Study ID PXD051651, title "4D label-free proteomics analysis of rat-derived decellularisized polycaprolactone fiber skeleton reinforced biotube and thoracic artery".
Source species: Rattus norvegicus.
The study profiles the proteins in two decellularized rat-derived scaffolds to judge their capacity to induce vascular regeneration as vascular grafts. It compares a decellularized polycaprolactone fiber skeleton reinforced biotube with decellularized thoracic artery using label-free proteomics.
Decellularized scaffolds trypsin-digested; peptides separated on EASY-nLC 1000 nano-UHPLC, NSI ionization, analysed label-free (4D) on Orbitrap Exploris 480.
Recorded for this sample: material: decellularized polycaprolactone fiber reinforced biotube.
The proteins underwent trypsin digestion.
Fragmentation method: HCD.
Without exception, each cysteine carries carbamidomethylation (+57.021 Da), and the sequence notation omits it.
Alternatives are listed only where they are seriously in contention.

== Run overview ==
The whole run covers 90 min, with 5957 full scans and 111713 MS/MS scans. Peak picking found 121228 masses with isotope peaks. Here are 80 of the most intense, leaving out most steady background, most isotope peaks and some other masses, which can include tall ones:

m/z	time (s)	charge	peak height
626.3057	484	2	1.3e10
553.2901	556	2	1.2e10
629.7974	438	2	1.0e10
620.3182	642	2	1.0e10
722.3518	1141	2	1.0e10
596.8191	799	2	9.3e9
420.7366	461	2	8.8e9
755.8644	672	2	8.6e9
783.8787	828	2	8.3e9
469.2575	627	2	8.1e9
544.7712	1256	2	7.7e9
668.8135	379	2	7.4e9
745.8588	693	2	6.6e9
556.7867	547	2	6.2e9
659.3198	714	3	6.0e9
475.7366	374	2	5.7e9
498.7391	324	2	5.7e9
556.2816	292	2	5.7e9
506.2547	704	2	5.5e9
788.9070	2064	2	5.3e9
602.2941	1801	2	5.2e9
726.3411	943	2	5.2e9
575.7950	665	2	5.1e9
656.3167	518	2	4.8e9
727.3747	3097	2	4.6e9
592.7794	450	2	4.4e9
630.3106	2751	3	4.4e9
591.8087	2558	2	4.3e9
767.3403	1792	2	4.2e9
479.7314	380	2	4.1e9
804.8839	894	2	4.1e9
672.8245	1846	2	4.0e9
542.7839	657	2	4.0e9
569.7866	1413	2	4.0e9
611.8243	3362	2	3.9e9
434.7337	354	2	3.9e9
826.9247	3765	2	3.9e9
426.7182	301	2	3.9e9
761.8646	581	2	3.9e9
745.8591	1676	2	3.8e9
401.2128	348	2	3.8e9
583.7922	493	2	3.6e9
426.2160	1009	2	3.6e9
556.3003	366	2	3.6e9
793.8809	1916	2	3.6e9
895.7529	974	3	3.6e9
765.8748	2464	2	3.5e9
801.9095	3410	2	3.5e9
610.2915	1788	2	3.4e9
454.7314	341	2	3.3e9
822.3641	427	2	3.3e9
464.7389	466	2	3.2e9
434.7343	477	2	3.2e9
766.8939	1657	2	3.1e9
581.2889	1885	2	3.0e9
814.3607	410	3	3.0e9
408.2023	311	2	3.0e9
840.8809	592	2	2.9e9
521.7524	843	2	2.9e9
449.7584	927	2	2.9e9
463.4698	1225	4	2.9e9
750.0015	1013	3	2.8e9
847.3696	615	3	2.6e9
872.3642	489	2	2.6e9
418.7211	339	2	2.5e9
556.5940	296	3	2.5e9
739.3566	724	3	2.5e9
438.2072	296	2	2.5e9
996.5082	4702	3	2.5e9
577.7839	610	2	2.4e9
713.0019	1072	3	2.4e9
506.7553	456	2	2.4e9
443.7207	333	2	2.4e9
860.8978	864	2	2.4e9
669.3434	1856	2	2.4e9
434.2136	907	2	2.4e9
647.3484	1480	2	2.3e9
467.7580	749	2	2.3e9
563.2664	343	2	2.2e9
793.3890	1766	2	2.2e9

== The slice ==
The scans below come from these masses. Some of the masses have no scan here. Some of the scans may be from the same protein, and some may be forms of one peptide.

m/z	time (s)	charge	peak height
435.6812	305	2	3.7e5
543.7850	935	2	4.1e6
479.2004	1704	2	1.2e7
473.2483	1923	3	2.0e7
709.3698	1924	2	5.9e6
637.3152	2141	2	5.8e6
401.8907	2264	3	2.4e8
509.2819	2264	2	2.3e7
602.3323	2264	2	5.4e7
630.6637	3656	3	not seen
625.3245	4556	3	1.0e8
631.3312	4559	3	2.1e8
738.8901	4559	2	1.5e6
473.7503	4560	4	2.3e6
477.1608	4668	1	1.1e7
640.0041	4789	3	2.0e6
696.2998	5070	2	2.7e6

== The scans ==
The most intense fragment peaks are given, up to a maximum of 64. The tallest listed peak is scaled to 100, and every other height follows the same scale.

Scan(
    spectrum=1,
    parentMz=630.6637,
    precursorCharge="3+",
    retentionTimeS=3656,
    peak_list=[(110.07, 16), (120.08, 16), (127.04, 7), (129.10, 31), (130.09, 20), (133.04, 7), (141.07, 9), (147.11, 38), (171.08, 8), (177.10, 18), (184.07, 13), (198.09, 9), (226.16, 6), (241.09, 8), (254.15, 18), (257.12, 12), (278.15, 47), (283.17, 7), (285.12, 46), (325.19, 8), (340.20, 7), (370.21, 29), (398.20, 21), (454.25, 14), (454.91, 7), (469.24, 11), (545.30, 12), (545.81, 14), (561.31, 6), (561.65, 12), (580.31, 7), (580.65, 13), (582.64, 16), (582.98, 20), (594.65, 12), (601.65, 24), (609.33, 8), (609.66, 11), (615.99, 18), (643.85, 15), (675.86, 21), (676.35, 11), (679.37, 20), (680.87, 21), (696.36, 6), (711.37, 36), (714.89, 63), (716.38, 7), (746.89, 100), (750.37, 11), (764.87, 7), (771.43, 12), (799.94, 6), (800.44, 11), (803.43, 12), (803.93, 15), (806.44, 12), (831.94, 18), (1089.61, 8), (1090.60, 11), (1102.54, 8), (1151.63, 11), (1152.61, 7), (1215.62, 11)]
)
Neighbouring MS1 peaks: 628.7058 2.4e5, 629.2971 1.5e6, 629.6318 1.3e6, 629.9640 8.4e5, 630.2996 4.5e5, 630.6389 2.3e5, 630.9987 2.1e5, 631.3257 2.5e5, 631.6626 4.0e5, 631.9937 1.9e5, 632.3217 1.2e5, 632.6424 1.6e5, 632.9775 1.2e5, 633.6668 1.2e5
Top hit: SGT(-18.01)GIAAM(+15.99)SVMRPELIMK 15% / SGT(-18.01)GIAAMSVM(+15.99)RPELIMK 10% / S(-18.01)GTGIAAMSVM(+15.99)RPELIMK 10%
Positional isomers that this scan does not fully resolve.
Peaks accounted for (first sequence):
y1-H2O: 129.10
y1-NH3: 130.09
y1: 147.11
int(GT(-18.01)G): 198.09
int(T(-18.01)GI): 254.15
a4: 257.12
y2: 278.15
b4: 285.12
int(T(-18.01)GIA): 325.19
a5: 370.21
b5: 398.20
b6: 469.24
y16 3+: 582.64
y16 3+ iso1: 582.98
y17 3+: 601.65
precursor-CH4SO 3+: 609.33
precursor-CH4SO 3+ iso1: 609.66
y11-CH4SO 2+: 643.85
y11 2+: 675.86
y12-CH4SO 2+: 679.37
y12 2+: 711.37
y13-CH4SO 2+: 714.89
y13 2+: 746.89
b15 2+: 750.37
y14-CH4SO 2+: 771.43
y15-CH4SO 2+: 799.94
y14 2+: 803.43
y14 2+ iso1: 803.93
y15 2+: 831.94

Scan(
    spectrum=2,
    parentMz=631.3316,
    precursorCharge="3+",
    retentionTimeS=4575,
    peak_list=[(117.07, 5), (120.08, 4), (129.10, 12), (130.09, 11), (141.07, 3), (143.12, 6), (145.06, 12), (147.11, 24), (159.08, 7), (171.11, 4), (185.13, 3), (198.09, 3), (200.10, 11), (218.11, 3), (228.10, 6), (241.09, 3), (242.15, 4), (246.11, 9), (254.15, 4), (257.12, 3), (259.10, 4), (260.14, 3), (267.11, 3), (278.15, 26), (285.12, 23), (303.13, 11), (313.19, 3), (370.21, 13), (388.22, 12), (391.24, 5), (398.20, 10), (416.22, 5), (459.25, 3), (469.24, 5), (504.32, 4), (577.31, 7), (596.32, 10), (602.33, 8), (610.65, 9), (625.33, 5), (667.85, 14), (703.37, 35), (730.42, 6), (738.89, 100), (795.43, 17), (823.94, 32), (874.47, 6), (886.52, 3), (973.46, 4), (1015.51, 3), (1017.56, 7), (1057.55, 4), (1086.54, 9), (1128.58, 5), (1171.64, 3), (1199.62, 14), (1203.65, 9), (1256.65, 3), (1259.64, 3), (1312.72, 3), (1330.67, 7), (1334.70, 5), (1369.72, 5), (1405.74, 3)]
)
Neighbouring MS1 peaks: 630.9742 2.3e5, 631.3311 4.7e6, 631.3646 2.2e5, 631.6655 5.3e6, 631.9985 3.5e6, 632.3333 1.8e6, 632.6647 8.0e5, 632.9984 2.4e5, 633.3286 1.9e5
Top hit: SGTGIAAMSVMRPELIMK 99%
Peaks accounted for:
a2: 117.07
y1-H2O: 129.10
y1-NH3: 130.09
int(GT-H2O): 141.07
int(GI-CO): 143.12
b2: 145.06
y1: 147.11
int(GT): 159.08
int(GI): 171.11
int(IA): 185.13
a3: 218.11
b3-H2O: 228.10
int(GIA): 242.15
b3: 246.11
y2-H2O: 260.14
y2: 278.15
b4-H2O: 285.12
b4: 303.13
int(GIAA): 313.19
a5: 388.22
y3: 391.24
b5-H2O: 398.20
b5: 416.22
b6-H2O: 469.24
y4: 504.32
y10 2+: 602.33
precursor-H2O 3+: 625.33
y11 2+: 667.85
y12 2+: 703.37
y6: 730.42
y13 2+: 738.89
y14 2+: 795.43
y15 2+: 823.94
y16 2+: 874.47
y7: 886.52
y8: 1017.56
y10: 1203.65
y11: 1334.70
y12: 1405.74

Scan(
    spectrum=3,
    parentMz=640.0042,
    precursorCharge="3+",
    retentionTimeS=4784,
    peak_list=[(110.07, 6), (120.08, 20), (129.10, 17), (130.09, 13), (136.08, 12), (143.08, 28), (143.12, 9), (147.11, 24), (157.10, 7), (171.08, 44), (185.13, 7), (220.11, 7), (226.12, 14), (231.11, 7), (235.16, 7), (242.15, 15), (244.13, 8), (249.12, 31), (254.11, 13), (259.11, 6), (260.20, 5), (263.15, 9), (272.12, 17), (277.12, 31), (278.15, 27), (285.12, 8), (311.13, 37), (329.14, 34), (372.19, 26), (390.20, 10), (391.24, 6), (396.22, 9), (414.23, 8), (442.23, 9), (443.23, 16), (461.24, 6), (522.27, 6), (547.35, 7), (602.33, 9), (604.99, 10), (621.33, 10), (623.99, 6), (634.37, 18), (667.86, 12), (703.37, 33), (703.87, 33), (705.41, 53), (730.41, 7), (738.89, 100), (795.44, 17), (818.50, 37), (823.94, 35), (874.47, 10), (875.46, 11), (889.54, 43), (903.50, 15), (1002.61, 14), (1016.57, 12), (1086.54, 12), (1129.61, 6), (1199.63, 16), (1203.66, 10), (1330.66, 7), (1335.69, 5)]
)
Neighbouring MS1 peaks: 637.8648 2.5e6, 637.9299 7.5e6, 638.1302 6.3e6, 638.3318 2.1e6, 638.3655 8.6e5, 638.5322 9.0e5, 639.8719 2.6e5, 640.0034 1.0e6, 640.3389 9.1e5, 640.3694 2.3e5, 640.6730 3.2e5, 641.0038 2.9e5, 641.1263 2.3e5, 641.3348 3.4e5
Relative to scan 2, the neutral mass is about 26.02 Da heavier. Shared peaks include that scan's y10, y10 2+, y11 2+, y12 2+, y13 2+, y14 2+, y15 2+ and y16 2+. Moved by the same mass: that scan's b2 to 171.08, b3 to 272.12, b4 to 329.14, b5 to 442.23.
Top hit: (+26.02)-SGTGIAAMSVMRPELIMK 85%
Peaks accounted for:
y1-H2O: 129.10
y1-NH3: 130.09
a2: 143.08
y1: 147.11
b2: 171.08
int(IA): 185.13
int(GIA): 242.15
a3: 244.13
b3-H2O: 254.11
b3: 272.12
y2: 278.15
b4-H2O: 311.13
b4: 329.14
y3: 391.24
a5: 414.23
b5: 442.23
y10 2+: 602.33
y11 2+: 667.86
y12 2+: 703.37
y12 2+ iso1: 703.87
y6: 730.41
y13 2+: 738.89
y14 2+: 795.44
y15 2+: 823.94
y16 2+: 874.47
y10: 1203.66

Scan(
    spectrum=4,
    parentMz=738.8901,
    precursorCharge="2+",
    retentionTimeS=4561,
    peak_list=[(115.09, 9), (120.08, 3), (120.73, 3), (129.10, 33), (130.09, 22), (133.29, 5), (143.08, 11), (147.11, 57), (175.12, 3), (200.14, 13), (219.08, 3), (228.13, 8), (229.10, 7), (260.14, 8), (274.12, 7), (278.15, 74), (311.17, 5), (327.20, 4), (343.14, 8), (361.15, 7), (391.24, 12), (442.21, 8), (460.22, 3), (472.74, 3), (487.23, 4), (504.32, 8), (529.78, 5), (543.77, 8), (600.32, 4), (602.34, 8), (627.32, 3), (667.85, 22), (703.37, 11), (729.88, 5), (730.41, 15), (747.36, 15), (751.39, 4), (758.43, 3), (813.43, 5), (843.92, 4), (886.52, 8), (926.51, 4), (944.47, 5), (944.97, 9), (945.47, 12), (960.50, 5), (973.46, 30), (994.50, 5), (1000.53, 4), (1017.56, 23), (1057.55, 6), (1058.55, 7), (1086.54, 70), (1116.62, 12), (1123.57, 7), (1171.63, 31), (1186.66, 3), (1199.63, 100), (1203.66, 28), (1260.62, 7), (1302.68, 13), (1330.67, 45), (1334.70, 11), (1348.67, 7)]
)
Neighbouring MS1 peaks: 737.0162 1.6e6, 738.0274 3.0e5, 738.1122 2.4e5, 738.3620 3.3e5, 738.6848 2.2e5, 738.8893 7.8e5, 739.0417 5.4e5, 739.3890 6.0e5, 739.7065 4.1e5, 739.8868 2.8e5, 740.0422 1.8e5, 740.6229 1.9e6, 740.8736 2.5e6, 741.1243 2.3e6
Against scan 2, this peptide measures about 415.21 Da lighter. The two peak together, so the shorter may have broken off the longer in the ion source. Shared peaks include that scan's y6, y7, y8, y10, y10 2+, y11, y11 2+ and y12 2+.
Top hit: AAMSVMRPELIMK 99%
Peaks accounted for:
a2: 115.09
y1-H2O: 129.10
y1-NH3: 130.09
b2: 143.08
y1: 147.11
int(MS): 219.08
y2-H2O: 260.14
b3: 274.12
y2: 278.15
b4-H2O: 343.14
b4: 361.15
y3: 391.24
b5-H2O: 442.21
b5: 460.22
b9 2+: 487.23
y4: 504.32
b10 2+: 543.77
b11 2+: 600.32
y10 2+: 602.34
y11 2+: 667.85
y12 2+: 703.37
precursor-H2O 2+: 729.88
y6: 730.41
b7: 747.36
y7: 886.52
a9: 945.47
b9: 973.46
y8-NH3: 1000.53
y8: 1017.56
a10: 1058.55
b10: 1086.54
y9: 1116.62
a11: 1171.63
b11: 1199.63
y10: 1203.66
a12: 1302.68
b12: 1330.67
y11: 1334.70

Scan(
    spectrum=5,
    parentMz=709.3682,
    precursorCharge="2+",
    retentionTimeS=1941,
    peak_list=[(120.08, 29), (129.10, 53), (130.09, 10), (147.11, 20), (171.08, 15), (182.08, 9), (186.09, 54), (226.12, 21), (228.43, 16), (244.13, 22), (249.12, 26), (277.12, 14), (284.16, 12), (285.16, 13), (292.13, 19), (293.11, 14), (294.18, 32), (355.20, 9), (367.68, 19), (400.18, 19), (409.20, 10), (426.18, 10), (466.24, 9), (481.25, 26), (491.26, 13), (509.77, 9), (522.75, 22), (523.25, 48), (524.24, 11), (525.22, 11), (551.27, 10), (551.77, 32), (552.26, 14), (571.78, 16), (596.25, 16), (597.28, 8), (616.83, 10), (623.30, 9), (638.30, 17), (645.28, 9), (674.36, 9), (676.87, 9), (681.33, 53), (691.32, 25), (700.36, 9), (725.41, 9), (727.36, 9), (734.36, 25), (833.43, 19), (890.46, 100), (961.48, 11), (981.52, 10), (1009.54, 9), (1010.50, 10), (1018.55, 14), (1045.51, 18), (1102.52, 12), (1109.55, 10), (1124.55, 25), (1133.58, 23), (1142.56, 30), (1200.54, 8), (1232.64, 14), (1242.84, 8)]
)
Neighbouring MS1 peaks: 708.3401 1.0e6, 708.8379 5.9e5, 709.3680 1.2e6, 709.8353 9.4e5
Top hit: ANVDKPGLVDDFK 99%
Peaks accounted for:
immonium F: 120.08
y1-H2O: 129.10
y1-NH3: 130.09
y1: 147.11
b2: 186.09
b3: 285.16
y2: 294.18
b4: 400.18
y3: 409.20
y4: 524.24
y11 2+: 616.83
y5: 623.30
precursor-H2O 2+: 700.36
y8: 890.46
b10: 1009.54
y9: 1018.55
b11: 1124.55
y10: 1133.58
y11: 1232.64

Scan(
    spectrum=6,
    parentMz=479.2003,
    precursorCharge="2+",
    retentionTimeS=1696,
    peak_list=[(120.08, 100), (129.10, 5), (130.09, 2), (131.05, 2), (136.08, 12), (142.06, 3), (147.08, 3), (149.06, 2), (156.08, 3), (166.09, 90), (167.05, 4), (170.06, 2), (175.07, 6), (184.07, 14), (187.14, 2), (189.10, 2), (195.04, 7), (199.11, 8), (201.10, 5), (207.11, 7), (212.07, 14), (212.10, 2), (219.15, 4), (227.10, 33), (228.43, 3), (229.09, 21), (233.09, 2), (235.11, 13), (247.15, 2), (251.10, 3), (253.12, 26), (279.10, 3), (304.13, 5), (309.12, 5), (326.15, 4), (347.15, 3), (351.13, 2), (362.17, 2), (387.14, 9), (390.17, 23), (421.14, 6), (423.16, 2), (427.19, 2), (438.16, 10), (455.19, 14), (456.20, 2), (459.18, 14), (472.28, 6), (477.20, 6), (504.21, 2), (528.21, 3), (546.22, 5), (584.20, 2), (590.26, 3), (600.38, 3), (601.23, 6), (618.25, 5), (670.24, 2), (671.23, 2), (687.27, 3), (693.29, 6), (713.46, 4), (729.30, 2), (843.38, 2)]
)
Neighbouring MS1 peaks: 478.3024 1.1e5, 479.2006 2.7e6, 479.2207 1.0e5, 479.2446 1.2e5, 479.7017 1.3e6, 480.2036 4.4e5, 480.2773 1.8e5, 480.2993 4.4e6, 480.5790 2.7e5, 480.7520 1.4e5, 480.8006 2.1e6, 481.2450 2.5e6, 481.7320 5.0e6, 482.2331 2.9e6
Top hit: NNPEYSSF 99%
Peaks accounted for:
immonium F: 120.08
immonium Y: 136.08
int(SS-CO): 147.08
y1: 166.09
int(SS): 175.07
int(PE-CO): 199.11
a2: 201.10
b2-NH3: 212.07
int(NP): 212.10
int(PE): 227.10
b2: 229.09
int(YS-H2O): 233.09
y2-H2O: 235.11
int(YS): 251.10
y2: 253.12
b3-NH3: 309.12
b3: 326.15
int(PEY): 390.17
a4: 427.19
b4-NH3: 438.16
b4: 455.19
int(PEYS): 477.20
int(NPEY): 504.21
a5: 590.26
b5-NH3: 601.23
b5: 618.25
b6-H2O: 687.27

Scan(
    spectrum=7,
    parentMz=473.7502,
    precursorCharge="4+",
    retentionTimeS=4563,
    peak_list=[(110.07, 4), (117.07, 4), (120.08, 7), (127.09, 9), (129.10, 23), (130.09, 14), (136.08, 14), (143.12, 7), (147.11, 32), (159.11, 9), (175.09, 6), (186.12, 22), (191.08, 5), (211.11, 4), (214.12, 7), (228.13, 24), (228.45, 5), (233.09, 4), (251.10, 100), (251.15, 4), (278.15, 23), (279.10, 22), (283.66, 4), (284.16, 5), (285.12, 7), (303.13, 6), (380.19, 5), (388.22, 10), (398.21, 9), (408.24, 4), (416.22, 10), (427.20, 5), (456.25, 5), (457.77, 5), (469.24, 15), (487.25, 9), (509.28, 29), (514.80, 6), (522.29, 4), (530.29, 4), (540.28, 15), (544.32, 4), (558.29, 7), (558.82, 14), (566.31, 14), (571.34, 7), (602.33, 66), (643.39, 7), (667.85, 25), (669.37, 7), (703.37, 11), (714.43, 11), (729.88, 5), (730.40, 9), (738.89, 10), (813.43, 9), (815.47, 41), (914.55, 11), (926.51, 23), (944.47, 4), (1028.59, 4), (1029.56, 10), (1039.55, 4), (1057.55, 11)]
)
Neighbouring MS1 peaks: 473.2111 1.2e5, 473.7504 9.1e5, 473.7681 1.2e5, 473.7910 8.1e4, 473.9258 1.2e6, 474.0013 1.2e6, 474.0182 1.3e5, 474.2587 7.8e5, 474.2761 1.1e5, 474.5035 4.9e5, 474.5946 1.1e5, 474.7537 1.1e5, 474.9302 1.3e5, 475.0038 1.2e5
Same neutral mass as scan 2, at another charge and at about the same time. The peaks in common include scan 2's b4, b5, y1, y2, y10 2+, y11 2+, y12 2+ and y13 2+.
Top hit: SGTGIAAMSVMRPELIMK 99%
Peaks accounted for:
a2: 117.07
y1-H2O: 129.10
y1-NH3: 130.09
y1: 147.11
y2: 278.15
b4-H2O: 285.12
b4: 303.13
a5: 388.22
b5-H2O: 398.21
b5: 416.22
b6-H2O: 469.24
b6: 487.25
y8 2+: 509.28
a7: 530.29
b7-H2O: 540.28
b7: 558.29
y9 2+: 558.82
y10 2+: 602.33
y11 2+: 667.85
y12 2+: 703.37
y13-H2O 2+: 729.88
y13 2+: 738.89
Further peaks fit a co-eluting peptide: DYLNVTAVHLFK (3+, m/z 473.93): b2 279.10, y4 544.32, y5 643.39, y6 714.43, y7 815.47, y8 914.55, y9 1028.59

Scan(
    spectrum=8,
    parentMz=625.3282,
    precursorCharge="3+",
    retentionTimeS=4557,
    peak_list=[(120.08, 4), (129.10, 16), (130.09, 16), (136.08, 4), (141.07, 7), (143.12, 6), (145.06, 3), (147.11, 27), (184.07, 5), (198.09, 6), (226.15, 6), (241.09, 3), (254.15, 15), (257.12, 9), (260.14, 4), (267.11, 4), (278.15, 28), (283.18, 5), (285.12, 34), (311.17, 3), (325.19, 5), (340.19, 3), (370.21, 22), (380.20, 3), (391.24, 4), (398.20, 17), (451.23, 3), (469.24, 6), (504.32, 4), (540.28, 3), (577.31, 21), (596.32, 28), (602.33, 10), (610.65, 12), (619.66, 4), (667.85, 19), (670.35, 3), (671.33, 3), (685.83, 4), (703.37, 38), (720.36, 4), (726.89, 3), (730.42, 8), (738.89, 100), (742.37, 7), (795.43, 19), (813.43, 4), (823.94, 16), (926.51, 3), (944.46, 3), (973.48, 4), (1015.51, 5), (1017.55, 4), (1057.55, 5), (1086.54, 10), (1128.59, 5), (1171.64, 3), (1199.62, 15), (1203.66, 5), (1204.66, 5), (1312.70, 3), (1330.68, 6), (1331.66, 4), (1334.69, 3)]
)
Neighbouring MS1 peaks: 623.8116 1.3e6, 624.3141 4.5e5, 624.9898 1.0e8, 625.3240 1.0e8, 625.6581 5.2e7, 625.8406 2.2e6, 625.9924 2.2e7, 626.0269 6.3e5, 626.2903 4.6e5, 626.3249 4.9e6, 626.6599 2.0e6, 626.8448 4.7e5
Against scan 7, the neutral mass is about 18.01 Da lighter. Shared peaks include scan 7's y1, y2, y10 2+, y11 2+, y12 2+ and y13 2+. Moved by the same mass: that scan's b4 to 285.12, b5 to 398.20, b6 to 469.24, b7 to 540.28.
Top hit: SGT(-18.01)GIAAMSVMRPELIMK 75% / S(-18.01)GTGIAAMSVMRPELIMK 10%
Positional isomers that this scan does not fully resolve.
Peaks accounted for (first sequence):
y1-H2O: 129.10
y1-NH3: 130.09
int(GT(-18.01)): 141.07
b2: 145.06
y1: 147.11
int(GT(-18.01)G): 198.09
int(T(-18.01)GI): 254.15
a4: 257.12
y2-H2O: 260.14
b4-H2O: 267.11
y2: 278.15
b4: 285.12
int(GT(-18.01)GI): 311.17
int(T(-18.01)GIA): 325.19
a5: 370.21
b5-H2O: 380.20
y3: 391.24
b5: 398.20
b6-H2O: 451.23
b6: 469.24
y4: 504.32
b7: 540.28
y16 3+: 577.31
y17 3+: 596.32
y10 2+: 602.33
y11 2+: 667.85
b14 2+: 685.83
y12 2+: 703.37
y6: 730.42
y13 2+: 738.89
b15 2+: 742.37
y14 2+: 795.43
y15 2+: 823.94
y8: 1017.55
y10: 1203.66
y10 iso1: 1204.66
y11: 1334.69

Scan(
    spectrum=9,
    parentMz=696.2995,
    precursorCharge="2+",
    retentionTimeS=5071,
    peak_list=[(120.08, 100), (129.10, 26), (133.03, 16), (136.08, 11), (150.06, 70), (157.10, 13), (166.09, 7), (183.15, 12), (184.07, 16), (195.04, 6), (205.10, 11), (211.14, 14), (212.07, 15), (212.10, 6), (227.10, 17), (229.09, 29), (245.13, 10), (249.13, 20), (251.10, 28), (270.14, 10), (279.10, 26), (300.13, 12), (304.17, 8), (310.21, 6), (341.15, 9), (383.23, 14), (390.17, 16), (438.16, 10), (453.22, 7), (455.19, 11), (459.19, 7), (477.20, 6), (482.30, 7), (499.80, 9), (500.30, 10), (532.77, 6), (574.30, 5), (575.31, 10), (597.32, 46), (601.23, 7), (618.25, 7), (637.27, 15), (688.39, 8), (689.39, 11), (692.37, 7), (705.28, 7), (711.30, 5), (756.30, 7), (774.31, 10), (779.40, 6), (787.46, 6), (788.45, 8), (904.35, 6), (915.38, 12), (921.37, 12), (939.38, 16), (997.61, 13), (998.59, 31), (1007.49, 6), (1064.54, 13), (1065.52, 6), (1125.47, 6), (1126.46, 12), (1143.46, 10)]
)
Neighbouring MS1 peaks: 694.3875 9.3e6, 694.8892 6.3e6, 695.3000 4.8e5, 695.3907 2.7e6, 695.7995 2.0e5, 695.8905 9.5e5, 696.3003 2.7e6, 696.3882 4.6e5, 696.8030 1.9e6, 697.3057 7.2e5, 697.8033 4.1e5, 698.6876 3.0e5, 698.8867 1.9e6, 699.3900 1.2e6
Relative to scan 6, the neutral mass is about 434.20 Da heavier. The peaks in common include scan 6's b2, b4 and b5.
Top hit: NNPEYSSFFGVM 99%
Peaks accounted for:
immonium F: 120.08
immonium Y: 136.08
y1: 150.06
b2-NH3: 212.07
b2: 229.09
y2: 249.13
int(FGV): 304.17
int(NPE): 341.15
int(PEY): 390.17
b4-NH3: 438.16
y4: 453.22
b4: 455.19
int(PEYS): 477.20
b5-NH3: 601.23
b5: 618.25
b6: 705.28
int(PEYSSF): 711.30
b7-H2O: 774.31
b8-H2O: 921.37
b8: 939.38
b10-H2O: 1125.47

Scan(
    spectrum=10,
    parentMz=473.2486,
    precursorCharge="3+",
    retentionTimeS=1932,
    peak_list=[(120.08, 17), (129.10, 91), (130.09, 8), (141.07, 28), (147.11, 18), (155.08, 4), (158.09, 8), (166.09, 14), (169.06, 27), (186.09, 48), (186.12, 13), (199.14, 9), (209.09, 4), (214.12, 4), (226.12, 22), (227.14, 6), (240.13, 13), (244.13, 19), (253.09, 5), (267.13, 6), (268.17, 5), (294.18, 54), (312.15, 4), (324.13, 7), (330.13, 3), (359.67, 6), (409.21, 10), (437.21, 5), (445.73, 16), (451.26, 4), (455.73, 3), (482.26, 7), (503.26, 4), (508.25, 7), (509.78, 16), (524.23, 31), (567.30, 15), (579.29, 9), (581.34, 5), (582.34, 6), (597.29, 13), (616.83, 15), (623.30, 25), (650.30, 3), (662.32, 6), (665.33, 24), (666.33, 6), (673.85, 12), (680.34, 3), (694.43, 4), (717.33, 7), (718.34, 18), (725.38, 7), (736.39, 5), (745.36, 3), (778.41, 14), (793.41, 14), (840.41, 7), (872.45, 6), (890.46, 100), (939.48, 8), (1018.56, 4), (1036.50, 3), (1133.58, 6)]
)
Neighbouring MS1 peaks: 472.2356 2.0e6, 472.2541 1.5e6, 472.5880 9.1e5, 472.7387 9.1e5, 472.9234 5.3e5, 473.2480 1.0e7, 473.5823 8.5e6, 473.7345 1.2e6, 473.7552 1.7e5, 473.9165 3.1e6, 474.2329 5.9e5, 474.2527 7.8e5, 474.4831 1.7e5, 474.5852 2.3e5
Same neutral mass as scan 5, at another charge and at about the same time. The peaks in common include that scan's y2, y3, y4, y5, y8, y9, y10 and y11 2+.
Top hit: ANVDKPGLVDDFK 99%
Peaks accounted for:
immonium F: 120.08
y1-H2O: 129.10
y1-NH3: 130.09
y1: 147.11
int(PG): 155.08
a2: 158.09
b2-NH3: 169.06
b2: 186.09
int(NV-CO): 186.12
int(NV): 214.12
int(DK): 244.13
int(PGL): 268.17
y2: 294.18
y5 2+: 312.15
int(VDD): 330.13
y3: 409.21
y8 2+: 445.73
int(PGLVD): 482.26
y9 2+: 509.78
y4: 524.23
y10 2+: 567.30
int(PGLVDD): 597.29
y11 2+: 616.83
y5: 623.30
b7-NH3: 665.33
y12 2+: 673.85
y6: 736.39
b8-NH3: 778.41
y7: 793.41
y8-H2O: 872.45
y8: 890.46
y9: 1018.56
y10: 1133.58

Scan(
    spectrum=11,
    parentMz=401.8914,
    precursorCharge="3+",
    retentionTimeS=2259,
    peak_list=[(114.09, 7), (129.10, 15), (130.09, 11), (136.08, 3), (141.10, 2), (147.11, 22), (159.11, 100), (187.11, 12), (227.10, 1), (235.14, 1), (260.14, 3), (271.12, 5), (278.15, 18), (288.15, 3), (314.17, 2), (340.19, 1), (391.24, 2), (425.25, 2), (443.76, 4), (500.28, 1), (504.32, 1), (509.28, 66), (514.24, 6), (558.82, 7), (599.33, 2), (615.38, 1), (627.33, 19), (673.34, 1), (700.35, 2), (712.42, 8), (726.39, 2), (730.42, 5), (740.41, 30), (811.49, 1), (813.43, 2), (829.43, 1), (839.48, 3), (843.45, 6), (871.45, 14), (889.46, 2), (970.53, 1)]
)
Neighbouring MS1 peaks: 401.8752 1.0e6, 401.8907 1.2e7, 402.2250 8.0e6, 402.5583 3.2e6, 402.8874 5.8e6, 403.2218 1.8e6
Compared with scan 4, this peptide measures about 273.11 Da lighter. Shared peaks include scan 4's y1, y2, y3, y4 and y6. Shifted by that mass: that scan's b5 to 187.11 (b2 here), b9 to 700.35 (b6 here), b10 to 813.43 (b7 here).
Top hit: SVMRPELIMK 99%
Peaks accounted for:
y1-H2O: 129.10
y1-NH3: 130.09
y1: 147.11
a2: 159.11
b2: 187.11
int(PE): 227.10
y2-H2O: 260.14
y2: 278.15
int(MR): 288.15
int(PEL): 340.19
y3: 391.24
y7 2+: 443.76
y8-H2O 2+: 500.28
y4: 504.32
y8 2+: 509.28
int(MRPE): 514.24
y9 2+: 558.82
b6: 700.35
y6: 730.42
b7: 813.43

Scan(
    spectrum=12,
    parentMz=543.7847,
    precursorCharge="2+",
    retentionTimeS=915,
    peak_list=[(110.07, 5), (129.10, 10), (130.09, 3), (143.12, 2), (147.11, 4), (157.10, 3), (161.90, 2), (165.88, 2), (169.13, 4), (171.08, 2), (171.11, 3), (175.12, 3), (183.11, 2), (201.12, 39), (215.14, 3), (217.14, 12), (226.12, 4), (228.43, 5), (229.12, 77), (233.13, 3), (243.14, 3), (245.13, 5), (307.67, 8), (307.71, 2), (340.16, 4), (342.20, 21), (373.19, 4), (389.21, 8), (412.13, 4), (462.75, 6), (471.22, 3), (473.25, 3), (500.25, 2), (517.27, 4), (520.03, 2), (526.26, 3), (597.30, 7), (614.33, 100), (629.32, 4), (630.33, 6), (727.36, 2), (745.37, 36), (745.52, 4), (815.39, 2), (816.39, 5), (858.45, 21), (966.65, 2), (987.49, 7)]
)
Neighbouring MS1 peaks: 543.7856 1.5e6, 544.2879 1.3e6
Top hit: VEIMPQNQK 99%
Peaks accounted for:
y1-H2O: 129.10
y1-NH3: 130.09
y1: 147.11
a2: 201.12
int(EI-CO): 215.14
int(IM-CO): 217.14
int(PQ): 226.12
b2: 229.12
int(EI): 243.14
int(IM): 245.13
y5 2+: 307.67
int(PQN): 340.16
b3: 342.20
y6 2+: 373.19
y3: 389.21
b4: 473.25
y4-NH3: 500.25
y4: 517.27
y5-NH3: 597.30
y5: 614.33
y6: 745.37
y7: 858.45
y8: 987.49

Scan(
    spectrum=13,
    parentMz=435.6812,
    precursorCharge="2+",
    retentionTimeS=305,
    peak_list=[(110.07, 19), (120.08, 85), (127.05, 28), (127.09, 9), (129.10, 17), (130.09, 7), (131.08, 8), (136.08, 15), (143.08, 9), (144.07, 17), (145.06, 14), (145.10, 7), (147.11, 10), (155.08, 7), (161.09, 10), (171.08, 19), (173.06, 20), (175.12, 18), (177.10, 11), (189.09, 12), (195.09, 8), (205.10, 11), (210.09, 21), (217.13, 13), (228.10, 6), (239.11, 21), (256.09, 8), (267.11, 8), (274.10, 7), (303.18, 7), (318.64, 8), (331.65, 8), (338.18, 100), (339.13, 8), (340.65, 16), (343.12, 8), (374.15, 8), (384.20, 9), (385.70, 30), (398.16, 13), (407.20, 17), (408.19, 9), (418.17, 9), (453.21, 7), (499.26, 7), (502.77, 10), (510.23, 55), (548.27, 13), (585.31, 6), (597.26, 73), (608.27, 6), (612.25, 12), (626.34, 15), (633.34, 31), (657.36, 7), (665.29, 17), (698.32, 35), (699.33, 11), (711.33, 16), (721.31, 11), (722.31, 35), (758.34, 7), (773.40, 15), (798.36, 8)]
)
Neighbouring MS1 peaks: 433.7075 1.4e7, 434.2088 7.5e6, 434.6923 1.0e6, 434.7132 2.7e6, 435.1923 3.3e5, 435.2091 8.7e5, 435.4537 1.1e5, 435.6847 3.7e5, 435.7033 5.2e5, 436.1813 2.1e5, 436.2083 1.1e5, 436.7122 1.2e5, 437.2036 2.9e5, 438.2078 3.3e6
Top hit: GDTSGDYR 99%
Peaks accounted for:
immonium Y: 136.08
a2: 145.06
b2: 173.06
y1: 175.12
b3-H2O: 256.09
b3: 274.10
y2: 338.18
y6-H2O 2+: 340.65
b4-H2O: 343.12
y7-H2O 2+: 398.16
y3: 453.21
y4: 510.23
y5: 597.26

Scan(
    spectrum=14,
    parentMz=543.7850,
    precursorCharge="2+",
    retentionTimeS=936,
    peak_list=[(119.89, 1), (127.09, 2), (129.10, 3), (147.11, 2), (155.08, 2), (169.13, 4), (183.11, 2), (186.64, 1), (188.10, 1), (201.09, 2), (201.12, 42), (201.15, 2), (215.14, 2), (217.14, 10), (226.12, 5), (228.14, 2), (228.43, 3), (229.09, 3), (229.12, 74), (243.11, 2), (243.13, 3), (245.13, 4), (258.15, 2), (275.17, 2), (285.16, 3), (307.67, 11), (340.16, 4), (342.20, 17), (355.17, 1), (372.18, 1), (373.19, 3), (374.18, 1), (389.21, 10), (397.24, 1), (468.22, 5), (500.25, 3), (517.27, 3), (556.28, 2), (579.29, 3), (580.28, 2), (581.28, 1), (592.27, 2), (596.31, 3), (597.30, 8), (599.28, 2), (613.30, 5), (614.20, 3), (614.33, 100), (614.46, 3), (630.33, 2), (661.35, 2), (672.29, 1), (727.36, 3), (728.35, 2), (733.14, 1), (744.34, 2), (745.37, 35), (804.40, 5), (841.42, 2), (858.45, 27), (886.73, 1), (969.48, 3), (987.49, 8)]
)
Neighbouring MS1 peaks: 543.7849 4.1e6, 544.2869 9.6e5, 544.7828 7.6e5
Same precursor as scan 12 and at about the same time. The peaks in common include scan 12's y3, y4, y5, y5 2+, y6, y6 2+, y7 and y8.
Top hit: VEIMPQNQK 99%
Peaks accounted for:
y1-H2O: 129.10
y1: 147.11
a2: 201.12
int(EI-CO): 215.14
int(IM-CO): 217.14
int(PQ): 226.12
b2: 229.12
int(QN): 243.11
int(EI): 243.13
int(IM): 245.13
y2-NH3: 258.15
y2: 275.17
y5 2+: 307.67
int(PQN): 340.16
b3: 342.20
y3-NH3: 372.18
y6 2+: 373.19
y3: 389.21
int(PQNQ): 468.22
y4-NH3: 500.25
y4: 517.27
y5-NH3: 597.30
y5: 614.33
y6-NH3: 728.35
y6: 745.37
y7-NH3: 841.42
y7: 858.45
y8-H2O: 969.48
y8: 987.49

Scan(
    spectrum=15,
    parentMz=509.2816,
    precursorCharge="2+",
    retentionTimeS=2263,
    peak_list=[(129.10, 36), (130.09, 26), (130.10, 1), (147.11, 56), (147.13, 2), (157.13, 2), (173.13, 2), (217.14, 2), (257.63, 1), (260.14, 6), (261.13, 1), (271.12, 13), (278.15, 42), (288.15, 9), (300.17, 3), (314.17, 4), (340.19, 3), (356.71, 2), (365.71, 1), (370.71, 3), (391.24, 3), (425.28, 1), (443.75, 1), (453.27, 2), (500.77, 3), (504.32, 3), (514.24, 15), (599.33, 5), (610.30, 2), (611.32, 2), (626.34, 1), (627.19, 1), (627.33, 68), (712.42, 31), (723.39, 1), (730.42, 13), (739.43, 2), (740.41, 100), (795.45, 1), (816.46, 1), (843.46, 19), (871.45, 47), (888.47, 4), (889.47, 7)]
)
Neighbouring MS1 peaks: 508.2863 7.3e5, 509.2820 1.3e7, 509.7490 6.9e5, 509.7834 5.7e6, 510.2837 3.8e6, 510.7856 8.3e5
Compared with scan 11, the neutral mass is about 186.10 Da lighter. The two peak together, so the shorter may have broken off the longer in the ion source. Recurring here: scan 11's y1, y2, y3, y4 and y6. Moved by the same mass: scan 11's b6 to 514.24 (b4 here), b7 to 627.33 (b5 here).
Top hit: MRPELIMK 99%
Peaks accounted for:
y1-H2O: 129.10
y1-NH3: 130.09
y1: 147.11
b4 2+: 257.63
y2-H2O: 260.14
y2-NH3: 261.13
b2-NH3: 271.12
y2: 278.15
b2: 288.15
b5 2+: 314.17
int(PEL): 340.19
y6 2+: 365.71
b6 2+: 370.71
y3: 391.24
int(PELI): 453.27
precursor-NH3 2+: 500.77
y4: 504.32
b4: 514.24
a5: 599.33
b5-NH3: 610.30
b5: 627.33
a6: 712.42
b6-NH3: 723.39
y6: 730.42
b6: 740.41
a7: 843.46
b7: 871.45

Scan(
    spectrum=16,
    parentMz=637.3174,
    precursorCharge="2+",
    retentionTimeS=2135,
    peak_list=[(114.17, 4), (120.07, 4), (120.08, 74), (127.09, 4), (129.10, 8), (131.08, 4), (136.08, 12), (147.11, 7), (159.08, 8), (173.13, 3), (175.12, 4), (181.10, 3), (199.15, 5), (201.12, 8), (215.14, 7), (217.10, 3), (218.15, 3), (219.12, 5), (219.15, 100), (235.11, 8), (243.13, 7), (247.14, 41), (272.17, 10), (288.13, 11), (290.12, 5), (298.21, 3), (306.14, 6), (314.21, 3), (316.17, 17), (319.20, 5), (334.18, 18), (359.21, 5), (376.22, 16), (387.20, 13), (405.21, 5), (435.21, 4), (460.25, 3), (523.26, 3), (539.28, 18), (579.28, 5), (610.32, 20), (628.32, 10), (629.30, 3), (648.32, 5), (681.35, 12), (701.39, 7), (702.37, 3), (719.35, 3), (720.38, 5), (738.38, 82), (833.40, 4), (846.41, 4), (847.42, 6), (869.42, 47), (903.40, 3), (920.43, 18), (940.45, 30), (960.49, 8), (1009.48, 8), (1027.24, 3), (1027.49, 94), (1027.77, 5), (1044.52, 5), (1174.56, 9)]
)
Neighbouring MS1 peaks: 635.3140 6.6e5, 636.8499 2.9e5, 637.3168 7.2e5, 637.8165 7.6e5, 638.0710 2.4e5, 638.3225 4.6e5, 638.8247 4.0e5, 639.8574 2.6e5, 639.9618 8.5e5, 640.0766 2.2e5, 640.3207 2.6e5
Top hit: VFSAMGAAYGTAK 99%
Peaks accounted for:
immonium F: 120.08
y1-H2O: 129.10
int(SA-CO): 131.08
immonium Y: 136.08
y1: 147.11
int(SA): 159.08
y2-NH3: 201.12
y2: 218.15
a2: 219.15
int(FS): 235.11
b2: 247.14
int(FSA-H2O): 288.13
int(SAM): 290.12
int(FSA): 306.14
b3-H2O: 316.17
y3: 319.20
b3: 334.18
y4: 376.22
b4-H2O: 387.20
b4: 405.21
y9 2+: 435.21
y5: 539.28
y6: 610.32
precursor-H2O 2+: 628.32
y7: 681.35
y8: 738.38
y9: 869.42
y10: 940.45
y11-H2O: 1009.48
y11: 1027.49
y12: 1174.56

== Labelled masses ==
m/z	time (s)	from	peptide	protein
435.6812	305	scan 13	GDTSGDYR	Anxa4
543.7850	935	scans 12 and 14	VEIMPQNQK	Atp5pd
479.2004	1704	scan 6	NNPEYSSF	Atp6v0c
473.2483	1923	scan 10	ANVDKPGLVDDFK	Atp5pd
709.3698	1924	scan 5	ANVDKPGLVDDFK	Atp5pd
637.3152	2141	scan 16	VFSAMGAAYGTAK	Atp6v0c
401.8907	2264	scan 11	SVMRPELIMK	Atp6v0c
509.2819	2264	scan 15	MRPELIMK	Atp6v0c
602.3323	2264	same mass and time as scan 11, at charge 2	SVMRPELIMK	Atp6v0c
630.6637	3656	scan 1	SGT(-18.01)GIAAM(+15.99)SVMRPELIMK (only a guess)	Atp6v0c, if the peptide is right
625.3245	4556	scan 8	SGT(-18.01)GIAAMSVMRPELIMK (site uncertain)	Atp6v0c
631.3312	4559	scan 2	SGTGIAAMSVMRPELIMK	Atp6v0c
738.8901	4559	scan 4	AAMSVMRPELIMK	Atp6v0c
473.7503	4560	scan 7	SGTGIAAMSVMRPELIMK	Atp6v0c
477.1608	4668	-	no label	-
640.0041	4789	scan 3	(+26.02)-SGTGIAAMSVMRPELIMK	Atp6v0c
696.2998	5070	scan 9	NNPEYSSFFGVM	Atp6v0c

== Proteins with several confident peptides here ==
- Scans 2, 3, 4, 6, 7, 8, 9, 11, 15 and 16: 7 peptides of V-type proton ATPase 16 kDa proteolipid subunit c (Atp6v0c, P63081). These scans cover residues 6-17 and 24-54 of its 155 residues. Scan 1 may belong here too.
- Scans 5, 10, 12 and 14: 2 peptides of ATP synthase peripheral stalk subunit d, mitochondrial (Atp5pd, P31399). These scans cover residues 17-25 and 59-71 of its 161 residues.